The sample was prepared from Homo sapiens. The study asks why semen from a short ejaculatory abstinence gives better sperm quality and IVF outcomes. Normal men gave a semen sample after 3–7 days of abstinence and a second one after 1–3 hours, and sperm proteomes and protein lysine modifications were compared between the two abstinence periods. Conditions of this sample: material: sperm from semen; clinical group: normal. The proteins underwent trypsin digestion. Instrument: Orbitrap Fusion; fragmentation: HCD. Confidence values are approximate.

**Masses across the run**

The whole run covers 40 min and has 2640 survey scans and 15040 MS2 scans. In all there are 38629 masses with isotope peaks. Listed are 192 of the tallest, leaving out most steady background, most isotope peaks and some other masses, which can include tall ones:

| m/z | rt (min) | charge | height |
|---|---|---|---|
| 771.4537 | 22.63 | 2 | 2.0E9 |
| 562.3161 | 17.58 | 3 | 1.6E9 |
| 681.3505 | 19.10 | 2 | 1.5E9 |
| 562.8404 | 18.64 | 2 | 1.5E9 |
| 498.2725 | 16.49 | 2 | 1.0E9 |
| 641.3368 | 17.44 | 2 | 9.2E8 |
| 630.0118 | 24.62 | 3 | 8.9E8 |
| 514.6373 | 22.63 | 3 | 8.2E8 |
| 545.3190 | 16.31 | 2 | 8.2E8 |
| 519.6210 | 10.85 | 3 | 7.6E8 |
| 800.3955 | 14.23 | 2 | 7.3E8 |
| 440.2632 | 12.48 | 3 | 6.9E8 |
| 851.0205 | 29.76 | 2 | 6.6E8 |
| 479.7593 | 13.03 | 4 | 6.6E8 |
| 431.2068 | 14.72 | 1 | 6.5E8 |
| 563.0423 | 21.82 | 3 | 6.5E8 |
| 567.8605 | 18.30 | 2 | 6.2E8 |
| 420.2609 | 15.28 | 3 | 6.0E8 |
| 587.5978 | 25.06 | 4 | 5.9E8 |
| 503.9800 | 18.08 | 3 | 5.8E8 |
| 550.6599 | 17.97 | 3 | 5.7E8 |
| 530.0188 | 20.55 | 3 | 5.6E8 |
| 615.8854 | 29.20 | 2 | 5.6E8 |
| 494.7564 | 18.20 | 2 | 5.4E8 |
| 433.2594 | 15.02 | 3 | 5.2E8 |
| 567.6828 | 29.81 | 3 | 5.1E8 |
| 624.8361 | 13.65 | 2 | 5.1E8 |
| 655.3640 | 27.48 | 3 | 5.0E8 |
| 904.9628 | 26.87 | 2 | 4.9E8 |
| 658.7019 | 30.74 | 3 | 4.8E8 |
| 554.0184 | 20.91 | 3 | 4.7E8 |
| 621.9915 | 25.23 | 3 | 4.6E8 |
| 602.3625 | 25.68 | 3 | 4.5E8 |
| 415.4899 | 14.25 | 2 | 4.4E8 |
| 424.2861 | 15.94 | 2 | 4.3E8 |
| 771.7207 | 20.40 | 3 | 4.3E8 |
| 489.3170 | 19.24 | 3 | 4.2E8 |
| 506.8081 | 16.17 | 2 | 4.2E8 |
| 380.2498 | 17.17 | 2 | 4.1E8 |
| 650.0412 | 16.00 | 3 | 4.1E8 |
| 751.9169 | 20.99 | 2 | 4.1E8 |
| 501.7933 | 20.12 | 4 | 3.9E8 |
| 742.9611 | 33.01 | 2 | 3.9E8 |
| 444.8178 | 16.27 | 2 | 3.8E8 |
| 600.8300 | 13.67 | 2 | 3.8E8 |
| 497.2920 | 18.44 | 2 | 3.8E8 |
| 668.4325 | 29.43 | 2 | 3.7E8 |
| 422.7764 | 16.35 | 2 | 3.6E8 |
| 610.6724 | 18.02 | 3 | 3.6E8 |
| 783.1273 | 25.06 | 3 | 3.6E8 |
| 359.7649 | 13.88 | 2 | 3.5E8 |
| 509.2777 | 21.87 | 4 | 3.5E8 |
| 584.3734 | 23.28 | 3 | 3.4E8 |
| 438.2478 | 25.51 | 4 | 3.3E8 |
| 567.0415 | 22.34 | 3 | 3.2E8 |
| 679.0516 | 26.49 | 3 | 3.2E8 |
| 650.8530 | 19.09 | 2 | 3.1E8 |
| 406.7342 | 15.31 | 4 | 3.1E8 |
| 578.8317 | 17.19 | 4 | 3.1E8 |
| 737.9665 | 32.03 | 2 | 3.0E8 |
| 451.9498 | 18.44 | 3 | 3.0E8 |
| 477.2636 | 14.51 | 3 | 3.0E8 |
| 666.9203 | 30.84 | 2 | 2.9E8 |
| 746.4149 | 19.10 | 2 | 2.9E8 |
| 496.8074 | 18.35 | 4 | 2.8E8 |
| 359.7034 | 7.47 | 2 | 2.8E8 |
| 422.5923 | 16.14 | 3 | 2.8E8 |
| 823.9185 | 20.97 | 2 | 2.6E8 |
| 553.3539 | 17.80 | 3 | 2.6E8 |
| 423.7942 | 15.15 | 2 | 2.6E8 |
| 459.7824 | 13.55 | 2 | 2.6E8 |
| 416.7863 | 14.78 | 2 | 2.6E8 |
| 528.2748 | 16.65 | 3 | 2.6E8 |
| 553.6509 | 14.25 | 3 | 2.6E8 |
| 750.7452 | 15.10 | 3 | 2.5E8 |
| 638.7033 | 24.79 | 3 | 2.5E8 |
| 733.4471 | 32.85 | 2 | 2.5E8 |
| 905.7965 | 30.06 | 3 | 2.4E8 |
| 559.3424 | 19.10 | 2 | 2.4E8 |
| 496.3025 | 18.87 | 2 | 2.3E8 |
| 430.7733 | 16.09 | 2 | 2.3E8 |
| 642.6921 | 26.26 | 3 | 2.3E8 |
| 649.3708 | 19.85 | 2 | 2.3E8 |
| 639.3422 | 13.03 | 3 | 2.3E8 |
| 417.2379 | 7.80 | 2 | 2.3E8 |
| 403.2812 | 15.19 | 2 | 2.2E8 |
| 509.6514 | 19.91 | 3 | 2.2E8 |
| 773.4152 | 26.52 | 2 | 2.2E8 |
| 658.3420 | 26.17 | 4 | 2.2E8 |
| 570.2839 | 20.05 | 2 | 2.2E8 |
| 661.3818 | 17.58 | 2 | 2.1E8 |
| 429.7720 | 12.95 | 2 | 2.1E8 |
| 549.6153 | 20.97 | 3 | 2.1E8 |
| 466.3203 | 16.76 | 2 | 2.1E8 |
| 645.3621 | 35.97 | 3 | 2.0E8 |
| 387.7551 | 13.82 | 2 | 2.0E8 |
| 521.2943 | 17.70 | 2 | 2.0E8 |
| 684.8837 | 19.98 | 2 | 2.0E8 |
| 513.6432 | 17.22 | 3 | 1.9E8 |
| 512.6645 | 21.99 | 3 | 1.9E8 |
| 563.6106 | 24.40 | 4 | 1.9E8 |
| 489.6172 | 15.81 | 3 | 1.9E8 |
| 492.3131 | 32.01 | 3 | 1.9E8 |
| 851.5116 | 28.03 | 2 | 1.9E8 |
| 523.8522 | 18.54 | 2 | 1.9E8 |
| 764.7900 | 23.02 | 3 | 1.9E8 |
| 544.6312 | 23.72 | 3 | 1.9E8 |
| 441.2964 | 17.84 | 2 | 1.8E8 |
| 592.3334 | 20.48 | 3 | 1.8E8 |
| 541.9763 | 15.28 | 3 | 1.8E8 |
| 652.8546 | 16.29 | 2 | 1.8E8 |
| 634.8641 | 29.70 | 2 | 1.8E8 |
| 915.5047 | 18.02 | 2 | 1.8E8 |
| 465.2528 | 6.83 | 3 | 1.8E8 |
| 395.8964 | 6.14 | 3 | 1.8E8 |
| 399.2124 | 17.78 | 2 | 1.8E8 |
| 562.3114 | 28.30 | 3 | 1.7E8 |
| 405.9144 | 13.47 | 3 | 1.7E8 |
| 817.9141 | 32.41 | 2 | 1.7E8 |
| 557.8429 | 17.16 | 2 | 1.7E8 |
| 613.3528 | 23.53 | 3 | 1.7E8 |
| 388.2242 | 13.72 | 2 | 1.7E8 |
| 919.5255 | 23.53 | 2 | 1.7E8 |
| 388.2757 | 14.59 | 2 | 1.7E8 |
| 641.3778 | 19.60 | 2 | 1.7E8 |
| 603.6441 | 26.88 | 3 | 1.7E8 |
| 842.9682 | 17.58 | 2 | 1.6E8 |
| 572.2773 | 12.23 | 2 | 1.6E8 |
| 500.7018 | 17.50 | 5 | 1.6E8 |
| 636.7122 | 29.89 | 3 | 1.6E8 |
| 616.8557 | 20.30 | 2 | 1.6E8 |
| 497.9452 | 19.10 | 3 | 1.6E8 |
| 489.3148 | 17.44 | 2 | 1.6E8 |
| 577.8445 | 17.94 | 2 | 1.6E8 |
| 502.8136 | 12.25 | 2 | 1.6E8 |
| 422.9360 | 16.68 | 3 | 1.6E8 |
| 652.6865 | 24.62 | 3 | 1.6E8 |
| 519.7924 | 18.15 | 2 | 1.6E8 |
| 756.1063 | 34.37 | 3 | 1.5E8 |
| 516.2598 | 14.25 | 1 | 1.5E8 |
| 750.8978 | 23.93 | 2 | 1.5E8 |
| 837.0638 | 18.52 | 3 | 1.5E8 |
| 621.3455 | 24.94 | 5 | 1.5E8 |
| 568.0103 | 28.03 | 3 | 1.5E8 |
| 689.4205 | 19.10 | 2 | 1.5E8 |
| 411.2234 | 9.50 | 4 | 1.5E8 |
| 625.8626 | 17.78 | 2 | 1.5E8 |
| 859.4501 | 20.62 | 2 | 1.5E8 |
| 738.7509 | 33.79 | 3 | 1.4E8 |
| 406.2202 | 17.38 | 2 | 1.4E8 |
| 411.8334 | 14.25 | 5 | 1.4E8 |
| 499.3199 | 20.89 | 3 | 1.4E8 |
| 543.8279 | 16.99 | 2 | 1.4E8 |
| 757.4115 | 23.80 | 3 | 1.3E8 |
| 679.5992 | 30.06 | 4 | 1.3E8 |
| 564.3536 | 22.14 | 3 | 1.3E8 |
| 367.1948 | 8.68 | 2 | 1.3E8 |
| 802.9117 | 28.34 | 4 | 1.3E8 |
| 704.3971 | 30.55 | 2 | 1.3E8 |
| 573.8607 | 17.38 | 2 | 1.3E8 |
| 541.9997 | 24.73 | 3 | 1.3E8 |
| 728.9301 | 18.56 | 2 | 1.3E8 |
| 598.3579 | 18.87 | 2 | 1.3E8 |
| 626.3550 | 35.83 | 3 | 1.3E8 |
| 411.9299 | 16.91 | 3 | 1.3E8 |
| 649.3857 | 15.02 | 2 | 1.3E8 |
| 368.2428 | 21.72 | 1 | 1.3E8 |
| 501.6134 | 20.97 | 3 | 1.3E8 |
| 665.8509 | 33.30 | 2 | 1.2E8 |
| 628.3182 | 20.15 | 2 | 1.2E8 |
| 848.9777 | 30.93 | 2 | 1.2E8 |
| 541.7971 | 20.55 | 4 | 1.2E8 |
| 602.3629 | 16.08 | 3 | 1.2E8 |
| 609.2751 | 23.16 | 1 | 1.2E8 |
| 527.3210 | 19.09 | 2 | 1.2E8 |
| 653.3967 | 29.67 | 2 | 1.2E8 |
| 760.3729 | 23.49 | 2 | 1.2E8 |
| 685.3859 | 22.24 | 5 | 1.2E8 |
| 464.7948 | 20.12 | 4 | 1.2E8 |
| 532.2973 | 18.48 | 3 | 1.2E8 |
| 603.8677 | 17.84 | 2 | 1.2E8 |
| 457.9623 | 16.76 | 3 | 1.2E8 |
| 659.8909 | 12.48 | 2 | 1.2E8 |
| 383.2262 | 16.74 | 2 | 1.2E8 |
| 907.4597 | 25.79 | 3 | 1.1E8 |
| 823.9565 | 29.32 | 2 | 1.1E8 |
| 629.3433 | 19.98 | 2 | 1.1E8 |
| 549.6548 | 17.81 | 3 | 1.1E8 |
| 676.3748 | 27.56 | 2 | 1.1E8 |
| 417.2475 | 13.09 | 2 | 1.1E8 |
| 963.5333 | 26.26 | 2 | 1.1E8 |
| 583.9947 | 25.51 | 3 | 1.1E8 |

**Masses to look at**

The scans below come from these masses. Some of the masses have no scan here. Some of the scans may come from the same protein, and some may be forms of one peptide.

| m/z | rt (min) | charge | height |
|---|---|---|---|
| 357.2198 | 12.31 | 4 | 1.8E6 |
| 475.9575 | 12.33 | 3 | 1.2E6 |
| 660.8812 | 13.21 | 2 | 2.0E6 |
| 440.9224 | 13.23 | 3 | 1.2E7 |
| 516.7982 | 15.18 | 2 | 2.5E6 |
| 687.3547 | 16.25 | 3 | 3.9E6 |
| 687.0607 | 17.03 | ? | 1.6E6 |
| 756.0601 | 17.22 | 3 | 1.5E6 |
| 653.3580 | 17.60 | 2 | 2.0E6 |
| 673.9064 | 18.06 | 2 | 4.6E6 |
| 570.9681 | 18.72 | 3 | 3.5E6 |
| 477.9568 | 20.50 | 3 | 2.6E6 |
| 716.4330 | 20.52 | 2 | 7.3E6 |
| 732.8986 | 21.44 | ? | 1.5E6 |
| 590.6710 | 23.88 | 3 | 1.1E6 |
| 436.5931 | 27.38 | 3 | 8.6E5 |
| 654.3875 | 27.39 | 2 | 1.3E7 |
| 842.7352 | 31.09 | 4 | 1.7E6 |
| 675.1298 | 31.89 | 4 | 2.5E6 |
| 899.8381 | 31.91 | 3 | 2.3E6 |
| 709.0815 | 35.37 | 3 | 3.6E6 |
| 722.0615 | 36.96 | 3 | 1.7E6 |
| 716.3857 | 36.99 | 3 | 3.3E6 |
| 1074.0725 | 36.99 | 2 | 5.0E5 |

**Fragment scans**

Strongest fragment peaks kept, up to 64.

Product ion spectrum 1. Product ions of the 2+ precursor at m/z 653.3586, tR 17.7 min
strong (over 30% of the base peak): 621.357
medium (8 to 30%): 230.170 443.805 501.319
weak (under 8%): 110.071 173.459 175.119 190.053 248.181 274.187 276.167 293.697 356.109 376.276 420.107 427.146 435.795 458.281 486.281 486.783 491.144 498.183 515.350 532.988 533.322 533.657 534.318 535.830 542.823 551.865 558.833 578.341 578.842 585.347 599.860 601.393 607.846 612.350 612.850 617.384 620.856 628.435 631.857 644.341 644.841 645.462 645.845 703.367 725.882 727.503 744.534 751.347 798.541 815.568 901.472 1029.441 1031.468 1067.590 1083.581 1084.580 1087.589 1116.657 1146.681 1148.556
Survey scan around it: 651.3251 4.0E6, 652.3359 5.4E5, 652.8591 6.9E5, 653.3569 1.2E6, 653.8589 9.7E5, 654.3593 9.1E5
Shortlist:
- (ac)-M(ox)DDAAVLK(tmt)R (99%)
Explained peaks:
y1 175.119
y3 645.462
y4 744.534
y5 815.568
y6²⁺ 443.805
y7²⁺ 501.319
y8 1116.657
y8²⁺ 558.833
b1 190.053
b3 420.107
b4 491.144
y2-NH3 515.350
y3-NH3 628.435
y4-NH3 727.503
y5-NH3 798.541
b3-CH4SO 356.109
b4-CH4SO 427.146
b5-CH4SO 498.183
b8-CH4SO 1067.590
precursor-CH4SO²⁺ 621.357
precursor-NH3²⁺ 644.841
cleaved tag 230.170

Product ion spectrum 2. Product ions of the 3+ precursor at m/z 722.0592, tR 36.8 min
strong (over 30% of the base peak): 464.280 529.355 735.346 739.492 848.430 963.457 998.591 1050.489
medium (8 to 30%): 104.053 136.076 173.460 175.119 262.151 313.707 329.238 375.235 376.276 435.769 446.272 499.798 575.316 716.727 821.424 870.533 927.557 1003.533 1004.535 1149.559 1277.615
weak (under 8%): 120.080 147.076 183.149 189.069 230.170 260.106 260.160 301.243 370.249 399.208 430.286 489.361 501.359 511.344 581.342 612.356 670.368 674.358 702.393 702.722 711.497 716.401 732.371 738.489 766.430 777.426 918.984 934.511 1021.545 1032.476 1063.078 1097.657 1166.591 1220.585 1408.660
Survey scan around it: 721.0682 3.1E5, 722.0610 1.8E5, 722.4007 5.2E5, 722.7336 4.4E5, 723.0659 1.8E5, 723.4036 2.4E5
Shortlist:
- (tmt)-VTVPLM(ox)GAVSDLC(cam)EALSR at M+1 (90%)
Explained peaks:
y1 175.119
y2 262.151
y3 375.235
y4 446.272
y5 575.316
y6 735.346
y7 848.430
y8 963.457
y9 1050.489
y10 1149.559
y11 1220.585
y12 1277.615
b1 329.238
b2 430.286
b3 529.355
b5 739.492
y9-H2O 1032.476
b3-H2O 511.344
a1 301.243
a3 501.359
a5 711.497
imm M 104.053
cleaved tag 230.170

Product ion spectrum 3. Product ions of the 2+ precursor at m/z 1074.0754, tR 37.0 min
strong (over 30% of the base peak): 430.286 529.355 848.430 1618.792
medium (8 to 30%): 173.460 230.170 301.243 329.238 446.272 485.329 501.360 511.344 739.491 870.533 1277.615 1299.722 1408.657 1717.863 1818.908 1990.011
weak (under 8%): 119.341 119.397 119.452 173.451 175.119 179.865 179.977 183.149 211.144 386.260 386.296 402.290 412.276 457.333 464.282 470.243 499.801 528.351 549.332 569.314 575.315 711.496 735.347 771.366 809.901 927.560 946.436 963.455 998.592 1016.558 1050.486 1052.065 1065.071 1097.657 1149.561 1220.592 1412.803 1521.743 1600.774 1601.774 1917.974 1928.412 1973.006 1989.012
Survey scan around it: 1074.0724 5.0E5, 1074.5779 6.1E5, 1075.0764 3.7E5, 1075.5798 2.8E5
Shortlist:
- (tmt)-VTVPLMGAVSDLC(cam)EALSR (99%)
Explained peaks:
y1 175.119
y4 446.272
y5 575.315
y6 735.347
y7 848.430
y8 963.455
y9 1050.486
y10 1149.561
y11 1220.592
y12 1277.615
y13 1408.657
y14 1521.743
y15 1618.792
y15²⁺ 809.901
y16 1717.863
y17 1818.908
b1 329.238
b2 430.286
b3 529.355
b5 739.491
b6 870.533
b7 927.560
b8 998.592
b9 1097.657
b11 1299.722
b12 1412.803
y8-NH3 946.436
y15-H2O 1600.774
y15-NH3 1601.774
b2-H2O 412.276
b3-H2O 511.344
a1 301.243
a2 402.290
a3 501.360
a5 711.496
precursor-H2O²⁺ 1065.071
internal PL-CO 183.149
internal PL 211.144
internal PLMGA 470.243
internal PLMGAV 569.314
cleaved tag 230.170

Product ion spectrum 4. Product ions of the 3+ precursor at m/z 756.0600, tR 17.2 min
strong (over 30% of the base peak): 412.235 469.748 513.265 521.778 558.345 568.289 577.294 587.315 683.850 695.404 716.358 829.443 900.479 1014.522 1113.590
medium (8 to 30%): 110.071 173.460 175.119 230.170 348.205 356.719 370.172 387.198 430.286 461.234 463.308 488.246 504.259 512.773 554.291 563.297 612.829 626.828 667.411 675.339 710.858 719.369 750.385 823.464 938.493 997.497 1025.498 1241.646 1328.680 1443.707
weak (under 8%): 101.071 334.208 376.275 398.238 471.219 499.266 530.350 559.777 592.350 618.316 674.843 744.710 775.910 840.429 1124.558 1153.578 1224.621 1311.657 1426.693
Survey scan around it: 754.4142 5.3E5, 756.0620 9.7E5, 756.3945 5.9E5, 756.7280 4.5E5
Shortlist:
- (tmt)-TVQHQDSQVNALEVTPDR (99%)
Explained peaks:
y1 175.119
y3 387.198
y4 488.246
y5 587.315
y6 716.358
y7 829.443
y8 900.479
y9 1014.522
y10 1113.590
y11 1241.646
y12 1328.680
y13 1443.707
b2 430.286
b3 558.345
b4 695.404
b4²⁺ 348.205
b5 823.464
b5²⁺ 412.235
b6 938.493
b6²⁺ 469.748
b7²⁺ 513.265
b8 1153.578
b8²⁺ 577.294
b9²⁺ 626.828
b10²⁺ 683.850
b11²⁺ 719.369
b12²⁺ 775.910
b13²⁺ 840.429
y3-NH3 370.172
y4-NH3 471.219
y9-NH3 997.497
y11-NH3 1224.621
y12-NH3 1311.657
y13-NH3 1426.693
b6-NH3²⁺ 461.234
b7-H2O²⁺ 504.259
b8-H2O²⁺ 568.289
b9-NH3²⁺ 618.316
b10-H2O²⁺ 674.843
b10-NH3²⁺ 675.339
b11-NH3²⁺ 710.858
a3 530.350
a4 667.411
precursor-NH3³⁺ 750.385
internal VNAL 398.238
imm Q 101.071
imm H 110.071
cleaved tag 230.170

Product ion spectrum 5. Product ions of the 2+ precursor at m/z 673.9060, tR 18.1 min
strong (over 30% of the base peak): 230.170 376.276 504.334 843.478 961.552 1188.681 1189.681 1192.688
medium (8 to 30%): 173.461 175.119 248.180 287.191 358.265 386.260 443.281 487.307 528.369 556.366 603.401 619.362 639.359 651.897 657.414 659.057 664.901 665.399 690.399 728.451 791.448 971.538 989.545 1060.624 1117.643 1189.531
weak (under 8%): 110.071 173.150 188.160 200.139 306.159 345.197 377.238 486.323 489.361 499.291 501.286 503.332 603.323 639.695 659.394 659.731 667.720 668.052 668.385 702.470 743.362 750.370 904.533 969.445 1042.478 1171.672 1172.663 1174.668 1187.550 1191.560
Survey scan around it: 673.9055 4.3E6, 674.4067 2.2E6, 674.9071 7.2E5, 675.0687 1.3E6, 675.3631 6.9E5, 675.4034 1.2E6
Shortlist:
- (tmt)-GVGLTADQK(tmt) (99%)
Explained peaks:
y1 376.276
y2 504.334
y3 619.362
y4 690.399
y5 791.448
y6 904.533
y7 961.552
y8 1060.624
b1 287.191
b2 386.260
b3 443.281
b4 556.366
b5 657.414
b6 728.451
b7 843.478
b8 971.538
y2-H2O 486.323
y2-NH3 487.307
a2 358.265
a4 528.369
precursor-H2O²⁺ 664.901
precursor-NH3²⁺ 665.399
cleaved tag 230.170

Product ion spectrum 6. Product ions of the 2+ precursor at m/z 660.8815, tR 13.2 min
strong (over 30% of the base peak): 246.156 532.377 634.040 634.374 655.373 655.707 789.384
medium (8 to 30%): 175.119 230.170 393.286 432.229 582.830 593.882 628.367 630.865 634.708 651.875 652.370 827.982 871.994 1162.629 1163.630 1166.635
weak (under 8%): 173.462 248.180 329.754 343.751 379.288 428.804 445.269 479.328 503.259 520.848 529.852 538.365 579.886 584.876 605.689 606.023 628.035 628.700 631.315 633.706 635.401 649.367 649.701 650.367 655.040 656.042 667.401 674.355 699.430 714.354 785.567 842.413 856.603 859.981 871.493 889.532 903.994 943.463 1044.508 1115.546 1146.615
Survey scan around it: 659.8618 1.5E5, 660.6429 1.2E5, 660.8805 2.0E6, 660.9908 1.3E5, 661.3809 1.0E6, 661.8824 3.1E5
Shortlist:
- (tmt)-SDLEDK(tmt)R (90%)
Explained peaks:
y1 175.119
y2 532.377
y5 889.532
y5²⁺ 445.269
b2 432.229
b4 674.355
b5 789.384
precursor-H2O²⁺ 651.875
precursor-NH3²⁺ 652.370
cleaved tag 230.170

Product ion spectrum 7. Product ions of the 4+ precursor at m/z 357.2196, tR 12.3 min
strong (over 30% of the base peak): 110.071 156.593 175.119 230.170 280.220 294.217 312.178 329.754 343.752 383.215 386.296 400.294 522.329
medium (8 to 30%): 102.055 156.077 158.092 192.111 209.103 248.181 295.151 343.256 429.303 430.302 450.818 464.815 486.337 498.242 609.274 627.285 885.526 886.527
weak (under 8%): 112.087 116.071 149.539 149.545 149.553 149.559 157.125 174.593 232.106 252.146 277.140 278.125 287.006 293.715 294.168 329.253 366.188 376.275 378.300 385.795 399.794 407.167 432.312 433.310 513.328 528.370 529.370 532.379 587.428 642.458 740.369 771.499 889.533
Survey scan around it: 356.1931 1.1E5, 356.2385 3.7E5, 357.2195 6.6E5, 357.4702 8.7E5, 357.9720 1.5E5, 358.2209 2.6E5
Shortlist:
- (tmt)-K(tmt)VLEDAHR (99%)
Explained peaks:
y1 175.119
y2 312.178
y2²⁺ 156.593
y3 383.215
y3²⁺ 192.111
y4 498.242
y5 627.285
y6 740.369
b1 587.428
b1²⁺ 294.217
b2²⁺ 343.752
b3²⁺ 400.294
b4²⁺ 464.815
b5²⁺ 522.329
y1-NH3 158.092
y2-H2O 294.168
y2-NH3 295.151
y3-NH3 366.188
y5-H2O 609.274
b5-H2O²⁺ 513.328
internal AH 209.103
imm E 102.055
imm H 110.071
imm R-NH3 112.087
cleaved tag 230.170

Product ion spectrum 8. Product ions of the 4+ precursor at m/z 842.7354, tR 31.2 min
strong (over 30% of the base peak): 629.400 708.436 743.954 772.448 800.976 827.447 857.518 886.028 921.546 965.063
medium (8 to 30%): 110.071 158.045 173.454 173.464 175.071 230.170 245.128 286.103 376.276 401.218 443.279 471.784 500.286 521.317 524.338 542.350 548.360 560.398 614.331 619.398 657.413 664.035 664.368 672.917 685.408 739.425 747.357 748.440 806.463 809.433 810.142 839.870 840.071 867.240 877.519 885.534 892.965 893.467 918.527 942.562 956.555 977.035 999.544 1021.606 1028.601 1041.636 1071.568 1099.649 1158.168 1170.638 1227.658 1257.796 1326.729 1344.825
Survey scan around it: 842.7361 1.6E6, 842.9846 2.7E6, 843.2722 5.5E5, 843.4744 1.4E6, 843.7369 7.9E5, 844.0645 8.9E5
Shortlist:
- (tmt)-GQPSK(succ)PFVGVLSAGINAASPNK(tmt)ELAK(tmt) (90%)
Explained peaks:
y1 376.276
y3 560.398
y7 1257.796
y7²⁺ 629.400
y8 1344.825
y8²⁺ 672.917
y9²⁺ 708.436
y10²⁺ 743.954
y11²⁺ 800.976
y12²⁺ 857.518
y13²⁺ 886.028
y14²⁺ 921.546
y15²⁺ 965.063
y16²⁺ 1021.606
y18²⁺ 1099.649
b5 827.447
b7 1071.568
b8 1170.638
b9 1227.658
b9²⁺ 614.331
b10 1326.729
b17²⁺ 977.035
y13-NH3²⁺ 877.519
y15-NH3²⁺ 956.555
b5-H2O 809.433
internal PF 245.128
internal PFVG 401.218
internal PFVGV 500.286
cleaved tag 230.170

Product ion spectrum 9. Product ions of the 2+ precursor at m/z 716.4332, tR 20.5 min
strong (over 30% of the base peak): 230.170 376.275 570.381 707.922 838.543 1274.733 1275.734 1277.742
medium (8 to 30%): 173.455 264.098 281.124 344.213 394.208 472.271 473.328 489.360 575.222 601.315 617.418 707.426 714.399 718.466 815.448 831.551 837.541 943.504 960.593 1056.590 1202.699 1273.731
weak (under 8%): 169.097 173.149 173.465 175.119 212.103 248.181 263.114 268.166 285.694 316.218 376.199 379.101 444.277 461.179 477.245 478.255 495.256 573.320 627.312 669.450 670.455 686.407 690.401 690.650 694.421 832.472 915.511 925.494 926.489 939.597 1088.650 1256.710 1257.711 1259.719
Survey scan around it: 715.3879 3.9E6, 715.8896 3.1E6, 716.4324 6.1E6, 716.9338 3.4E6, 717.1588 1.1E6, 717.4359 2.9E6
Shortlist:
- (tmt)-NQELTQLK(tmt) (99%)
Explained peaks:
y1 376.275
y2 489.360
y3 617.418
y4 718.466
y5 831.551
y6 960.593
y7 1088.650
b1 344.213
b2 472.271
b3 601.315
b4 714.399
b5 815.448
b6 943.504
b7 1056.590
b6-H2O 925.494
a1 316.218
a2 444.277
a3 573.320
a4 686.407
a6 915.511
precursor-H2O²⁺ 707.426
precursor-NH3²⁺ 707.922
cleaved tag 230.170

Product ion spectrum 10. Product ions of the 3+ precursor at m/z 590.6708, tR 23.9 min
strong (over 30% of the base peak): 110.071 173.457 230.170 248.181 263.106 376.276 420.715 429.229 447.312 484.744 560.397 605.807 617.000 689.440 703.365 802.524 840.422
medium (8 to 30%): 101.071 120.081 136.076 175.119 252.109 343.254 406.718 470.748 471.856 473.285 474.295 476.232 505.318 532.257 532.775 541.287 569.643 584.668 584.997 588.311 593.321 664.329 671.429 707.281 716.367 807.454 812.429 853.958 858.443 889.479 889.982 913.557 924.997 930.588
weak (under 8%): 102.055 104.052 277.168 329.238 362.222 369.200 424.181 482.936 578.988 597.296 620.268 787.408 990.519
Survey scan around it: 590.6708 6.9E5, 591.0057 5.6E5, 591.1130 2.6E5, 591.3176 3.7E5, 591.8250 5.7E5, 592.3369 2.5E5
Shortlist:
- (tmt)-LMN(deam)NHQLELAK(tmt) (50%)
- (tmt)-LMNN(deam)HQLELAK(tmt) (50%)
Too few site-determining ions to place the modification firmly.
Explained peaks, taking the likeliest candidate:
y1 376.276
y2 447.312
y3 560.397
y4 689.440
y5 802.524
y6 930.588
b1 343.254
b2 474.295
b4 703.365
b5 840.422
b5²⁺ 420.715
b6²⁺ 484.744
b7²⁺ 541.287
b8²⁺ 605.807
y4-H2O 671.429
y6-NH3 913.557
b6-NH3²⁺ 476.232
b7-NH3²⁺ 532.775
b8-NH3²⁺ 597.296
a5 812.429
precursor-H2O³⁺ 584.668
precursor-NH3³⁺ 584.997
internal NH 252.109
imm Q 101.071
imm E 102.055
imm M 104.052
imm H 110.071
cleaved tag 230.170

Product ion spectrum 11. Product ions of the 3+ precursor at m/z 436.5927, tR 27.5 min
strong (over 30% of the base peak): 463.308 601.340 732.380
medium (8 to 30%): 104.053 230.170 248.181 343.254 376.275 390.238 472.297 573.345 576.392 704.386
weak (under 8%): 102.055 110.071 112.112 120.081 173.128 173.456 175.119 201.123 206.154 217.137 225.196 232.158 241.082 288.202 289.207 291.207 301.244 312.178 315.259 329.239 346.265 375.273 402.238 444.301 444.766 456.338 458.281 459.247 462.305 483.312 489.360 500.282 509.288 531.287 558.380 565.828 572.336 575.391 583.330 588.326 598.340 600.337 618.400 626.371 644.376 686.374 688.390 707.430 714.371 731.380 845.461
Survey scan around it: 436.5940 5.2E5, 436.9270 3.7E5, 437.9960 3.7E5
Shortlist:
- (tmt)-IEEMLSK(tmt) (99%)
Explained peaks:
y1 376.275
y2 463.308
y2²⁺ 232.158
y3 576.392
y4 707.430
b1 343.254
b2 472.297
b3 601.340
b4 732.380
b5 845.461
y3-H2O 558.380
b3-H2O 583.330
b4-H2O 714.371
a1 315.259
a2 444.301
a3 573.345
a4 704.386
internal LS-CO 173.128
internal LS 201.123
imm E 102.055
imm M 104.053
cleaved tag 230.170

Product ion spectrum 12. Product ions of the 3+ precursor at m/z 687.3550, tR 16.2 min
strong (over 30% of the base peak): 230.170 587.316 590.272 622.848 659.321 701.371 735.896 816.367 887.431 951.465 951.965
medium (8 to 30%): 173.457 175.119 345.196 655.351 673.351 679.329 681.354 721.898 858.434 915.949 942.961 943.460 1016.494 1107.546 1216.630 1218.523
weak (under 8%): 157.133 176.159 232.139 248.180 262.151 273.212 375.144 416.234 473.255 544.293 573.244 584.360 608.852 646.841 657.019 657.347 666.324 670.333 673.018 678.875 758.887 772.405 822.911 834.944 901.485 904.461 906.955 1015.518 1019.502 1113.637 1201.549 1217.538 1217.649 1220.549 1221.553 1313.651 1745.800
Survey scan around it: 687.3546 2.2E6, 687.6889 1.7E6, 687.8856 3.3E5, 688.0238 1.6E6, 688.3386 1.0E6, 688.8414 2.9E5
Shortlist:
- (tmt)-DAGADLDK(tmt)PEPTC(cam)GR (99%)
Explained peaks:
y1 175.119
y2 232.139
y5 590.272
y7 816.367
y8²⁺ 587.316
y10²⁺ 701.371
y11²⁺ 758.887
y13²⁺ 822.911
y14²⁺ 858.434
b1 345.196
b2 416.234
b3 473.255
b4 544.293
b5 659.321
b6 772.405
b7 887.431
b8²⁺ 622.848
b10²⁺ 735.896
b12²⁺ 834.944
y3-NH3 375.144
y5-NH3 573.244
precursor-H2O³⁺ 681.354
internal K(tmt)PE 584.360
cleaved tag 230.170

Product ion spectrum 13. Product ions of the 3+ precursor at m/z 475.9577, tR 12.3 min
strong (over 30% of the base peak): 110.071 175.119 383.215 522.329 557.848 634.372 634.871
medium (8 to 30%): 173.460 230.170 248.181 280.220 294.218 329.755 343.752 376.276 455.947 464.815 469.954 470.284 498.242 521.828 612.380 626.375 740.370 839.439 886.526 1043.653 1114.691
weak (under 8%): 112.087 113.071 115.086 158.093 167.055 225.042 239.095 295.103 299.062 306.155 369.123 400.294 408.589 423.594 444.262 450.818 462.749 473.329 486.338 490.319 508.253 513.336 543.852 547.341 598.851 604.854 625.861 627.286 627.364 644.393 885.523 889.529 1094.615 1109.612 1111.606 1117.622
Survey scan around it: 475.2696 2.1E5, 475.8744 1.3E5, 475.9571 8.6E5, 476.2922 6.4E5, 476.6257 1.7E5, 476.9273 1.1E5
Same neutral mass as scan 7, in a different charge state and at about the same time. Shared peaks include scan 7's b3²⁺, b4²⁺, b5²⁺, y1, y3, y4, y5 and y6.
Shortlist:
- (tmt)-K(tmt)VLEDAHR (99%)
Explained peaks:
y1 175.119
y3 383.215
y4 498.242
y5 627.286
y6 740.370
y7 839.439
b1²⁺ 294.218
b2²⁺ 343.752
b3²⁺ 400.294
b4²⁺ 464.815
b5 1043.653
b5²⁺ 522.329
b6 1114.691
b6²⁺ 557.848
b7²⁺ 626.375
y1-NH3 158.093
precursor-H2O³⁺ 469.954
precursor-NH3³⁺ 470.284
imm H 110.071
imm R-NH3 112.087
cleaved tag 230.170

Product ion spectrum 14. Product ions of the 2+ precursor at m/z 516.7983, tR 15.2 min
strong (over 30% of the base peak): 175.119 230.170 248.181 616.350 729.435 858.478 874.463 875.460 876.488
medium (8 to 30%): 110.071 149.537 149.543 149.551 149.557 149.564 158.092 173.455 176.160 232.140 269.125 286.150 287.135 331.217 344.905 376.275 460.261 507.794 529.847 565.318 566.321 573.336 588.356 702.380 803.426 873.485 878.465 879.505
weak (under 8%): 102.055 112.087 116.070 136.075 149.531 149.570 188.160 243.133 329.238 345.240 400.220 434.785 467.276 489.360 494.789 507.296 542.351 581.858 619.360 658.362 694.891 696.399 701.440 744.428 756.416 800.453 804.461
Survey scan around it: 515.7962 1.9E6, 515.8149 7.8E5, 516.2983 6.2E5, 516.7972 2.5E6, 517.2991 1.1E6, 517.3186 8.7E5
Shortlist:
- (tmt)-TEGVLER (90%)
Explained peaks:
y1 175.119
y5 573.336
y6 702.380
b1 331.217
b2 460.261
b4 616.350
b5 729.435
b6 858.478
y1-NH3 158.092
y2-H2O 286.150
y2-NH3 287.135
y3-NH3 400.220
a4 588.356
a5 701.440
precursor-H2O²⁺ 507.794
imm E 102.055
imm R-NH3 112.087
cleaved tag 230.170

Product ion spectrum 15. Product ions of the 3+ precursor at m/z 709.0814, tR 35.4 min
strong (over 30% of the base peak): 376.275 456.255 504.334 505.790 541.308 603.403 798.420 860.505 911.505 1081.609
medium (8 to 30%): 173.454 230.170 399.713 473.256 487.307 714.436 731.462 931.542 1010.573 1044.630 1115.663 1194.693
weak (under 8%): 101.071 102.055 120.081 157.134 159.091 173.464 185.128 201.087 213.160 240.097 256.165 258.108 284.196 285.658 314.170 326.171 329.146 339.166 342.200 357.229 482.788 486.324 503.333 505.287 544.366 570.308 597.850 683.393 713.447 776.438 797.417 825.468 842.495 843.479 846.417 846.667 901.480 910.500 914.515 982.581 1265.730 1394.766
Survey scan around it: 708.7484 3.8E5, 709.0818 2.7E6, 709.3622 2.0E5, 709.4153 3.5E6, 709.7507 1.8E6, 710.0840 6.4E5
Shortlist:
- (tmt)-AGDPLDLVALAEQVQK(tmt) (99%)
Explained peaks:
y1 376.275
y2 504.334
y3 603.403
y4 731.462
y5 860.505
y6 931.542
y7 1044.630
y8 1115.663
b3 473.256
b4 570.308
b5 683.393
b6 798.420
b7 911.505
b8 1010.573
b9 1081.609
b10 1194.693
b11 1265.730
b12 1394.766
y2-H2O 486.324
y2-NH3 487.307
y4-H2O 713.447
y4-NH3 714.436
y5-H2O 842.495
y5-NH3 843.479
y6-NH3 914.515
a8 982.581
internal AL-CO 157.134
internal AL 185.128
internal AE 201.087
internal LV 213.160
internal EQ-H2O 240.097
internal ALA 256.165
internal EQ 258.108
internal LVA 284.196
internal LAE 314.170
internal DPL 326.171
internal AEQ 329.146
internal LDL 342.200
imm Q 101.071
imm E 102.055
cleaved tag 230.170

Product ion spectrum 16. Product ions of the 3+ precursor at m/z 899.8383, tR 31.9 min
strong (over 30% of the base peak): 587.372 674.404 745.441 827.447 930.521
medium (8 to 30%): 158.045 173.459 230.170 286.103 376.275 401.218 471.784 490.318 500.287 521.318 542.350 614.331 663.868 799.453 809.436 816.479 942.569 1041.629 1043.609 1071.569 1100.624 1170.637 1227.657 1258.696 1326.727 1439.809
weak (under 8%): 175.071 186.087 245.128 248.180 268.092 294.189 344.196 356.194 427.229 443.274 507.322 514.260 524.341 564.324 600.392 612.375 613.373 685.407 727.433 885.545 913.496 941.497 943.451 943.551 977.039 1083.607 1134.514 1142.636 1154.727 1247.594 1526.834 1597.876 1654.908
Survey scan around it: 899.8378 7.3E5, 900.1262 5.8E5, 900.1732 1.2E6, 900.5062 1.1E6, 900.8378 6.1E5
Against scan 8, the neutral mass is about 670.42 Da lighter. The peaks in common include that scan's b5, b7, b8, b9, b9²⁺, b10, b17²⁺ and y1. Shifted by that mass, divided by the ion's charge: that scan's y7 to 587.372 (y3 here), y7²⁺ to 294.189 (y3²⁺ here), y8 to 674.404 (y4 here).
Shortlist:
- (tmt)-GQPSK(succ)PFVGVLSAGINAASPNK(tmt) (90%)
Explained peaks:
y1 376.275
y2 490.318
y3 587.372
y3²⁺ 294.189
y4 674.404
y5 745.441
y6 816.479
y7 930.521
y8 1043.609
y9 1100.624
y11 1258.696
b5 827.447
b7 1071.569
b8 1170.637
b9 1227.657
b9²⁺ 614.331
b10 1326.727
b10²⁺ 663.868
b11 1439.809
b12 1526.834
b13 1597.876
b14 1654.908
b17²⁺ 977.039
y5-H2O 727.433
y7-NH3 913.496
y9-NH3 1083.607
b5-H2O 809.436
a5 799.453
a8 1142.636
internal NA 186.087
internal PF 245.128
internal PFV 344.196
internal AGIN 356.194
internal PFVG 401.218
internal PFVGV 500.287
internal PFVGVL 613.373
cleaved tag 230.170

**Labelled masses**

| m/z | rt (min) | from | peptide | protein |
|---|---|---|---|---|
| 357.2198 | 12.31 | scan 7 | (tmt)-K(tmt)VLEDAHR | C1orf50 |
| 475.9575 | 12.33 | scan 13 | (tmt)-K(tmt)VLEDAHR | C1orf50 |
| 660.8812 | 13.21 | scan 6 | (tmt)-SDLEDK(tmt)R | RALA |
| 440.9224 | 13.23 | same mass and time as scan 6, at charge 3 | (tmt)-SDLEDK(tmt)R | RALA |
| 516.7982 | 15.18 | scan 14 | (tmt)-TEGVLER | C1orf50 |
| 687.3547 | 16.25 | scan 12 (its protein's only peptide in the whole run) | (tmt)-DAGADLDK(tmt)PEPTC(cam)GR | NFKBIB (rests on one peptide) |
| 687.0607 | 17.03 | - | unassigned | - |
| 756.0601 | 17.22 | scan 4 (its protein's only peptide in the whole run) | (tmt)-TVQHQDSQVNALEVTPDR | MLST8 (rests on one peptide) |
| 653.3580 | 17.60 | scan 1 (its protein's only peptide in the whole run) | (ac)-M(ox)DDAAVLK(tmt)R | TSSK1B (rests on one peptide) |
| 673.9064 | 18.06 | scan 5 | (tmt)-GVGLTADQK(tmt) | CFAP263 |
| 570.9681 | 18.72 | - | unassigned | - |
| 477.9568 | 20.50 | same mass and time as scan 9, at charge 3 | (tmt)-NQELTQLK(tmt) | CFAP263 |
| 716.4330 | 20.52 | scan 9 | (tmt)-NQELTQLK(tmt) | CFAP263 |
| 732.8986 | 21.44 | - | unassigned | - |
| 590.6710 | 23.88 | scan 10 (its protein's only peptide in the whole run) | (tmt)-LMN(deam)NHQLELAK(tmt) (site uncertain) | ALG13 (or a close relative) (rests on one peptide) |
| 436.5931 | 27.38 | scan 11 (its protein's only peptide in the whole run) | (tmt)-IEEMLSK(tmt) | HIP1 (rests on one peptide) |
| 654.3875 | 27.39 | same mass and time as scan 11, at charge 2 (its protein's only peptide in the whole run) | (tmt)-IEEMLSK(tmt) | HIP1 (rests on one peptide) |
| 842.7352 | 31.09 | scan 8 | (tmt)-GQPSK(succ)PFVGVLSAGINAASPNK(tmt)ELAK(tmt) | malE |
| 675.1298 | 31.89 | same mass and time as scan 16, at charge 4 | (tmt)-GQPSK(succ)PFVGVLSAGINAASPNK(tmt) | malE |
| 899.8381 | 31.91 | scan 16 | (tmt)-GQPSK(succ)PFVGVLSAGINAASPNK(tmt) | malE |
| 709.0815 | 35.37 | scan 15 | (tmt)-AGDPLDLVALAEQVQK(tmt) | C1orf50 |
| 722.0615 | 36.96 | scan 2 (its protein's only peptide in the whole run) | (tmt)-VTVPLM(ox)GAVSDLC(cam)EALSR at M+1 | USP4 (rests on one peptide) |
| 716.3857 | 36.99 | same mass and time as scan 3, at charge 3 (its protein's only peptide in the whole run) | (tmt)-VTVPLMGAVSDLC(cam)EALSR | USP4 (rests on one peptide) |
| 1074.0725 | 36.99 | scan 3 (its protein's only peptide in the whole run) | (tmt)-VTVPLMGAVSDLC(cam)EALSR | USP4 (rests on one peptide) |

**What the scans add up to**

- Scans 5 and 9: 2 peptides of Cilia- and flagella-associated protein 263 (CFAP263, Q9H0I3). These scans cover residues 92-100 and 240-247 of its 377 residues.
- Scans 7, 13, 14 and 15: 3 peptides of Uncharacterized protein C1orf50 (C1orf50, Q9BV19). These scans cover residues 10-16, 50-65 and 94-101 of its 199 residues.
- Scans 8 and 16: 2 peptides of Maltose/maltodextrin-binding periplasmic protein (malE, P0AEX9, Escherichia coli). These scans cover residues 278-303 of its 396 residues.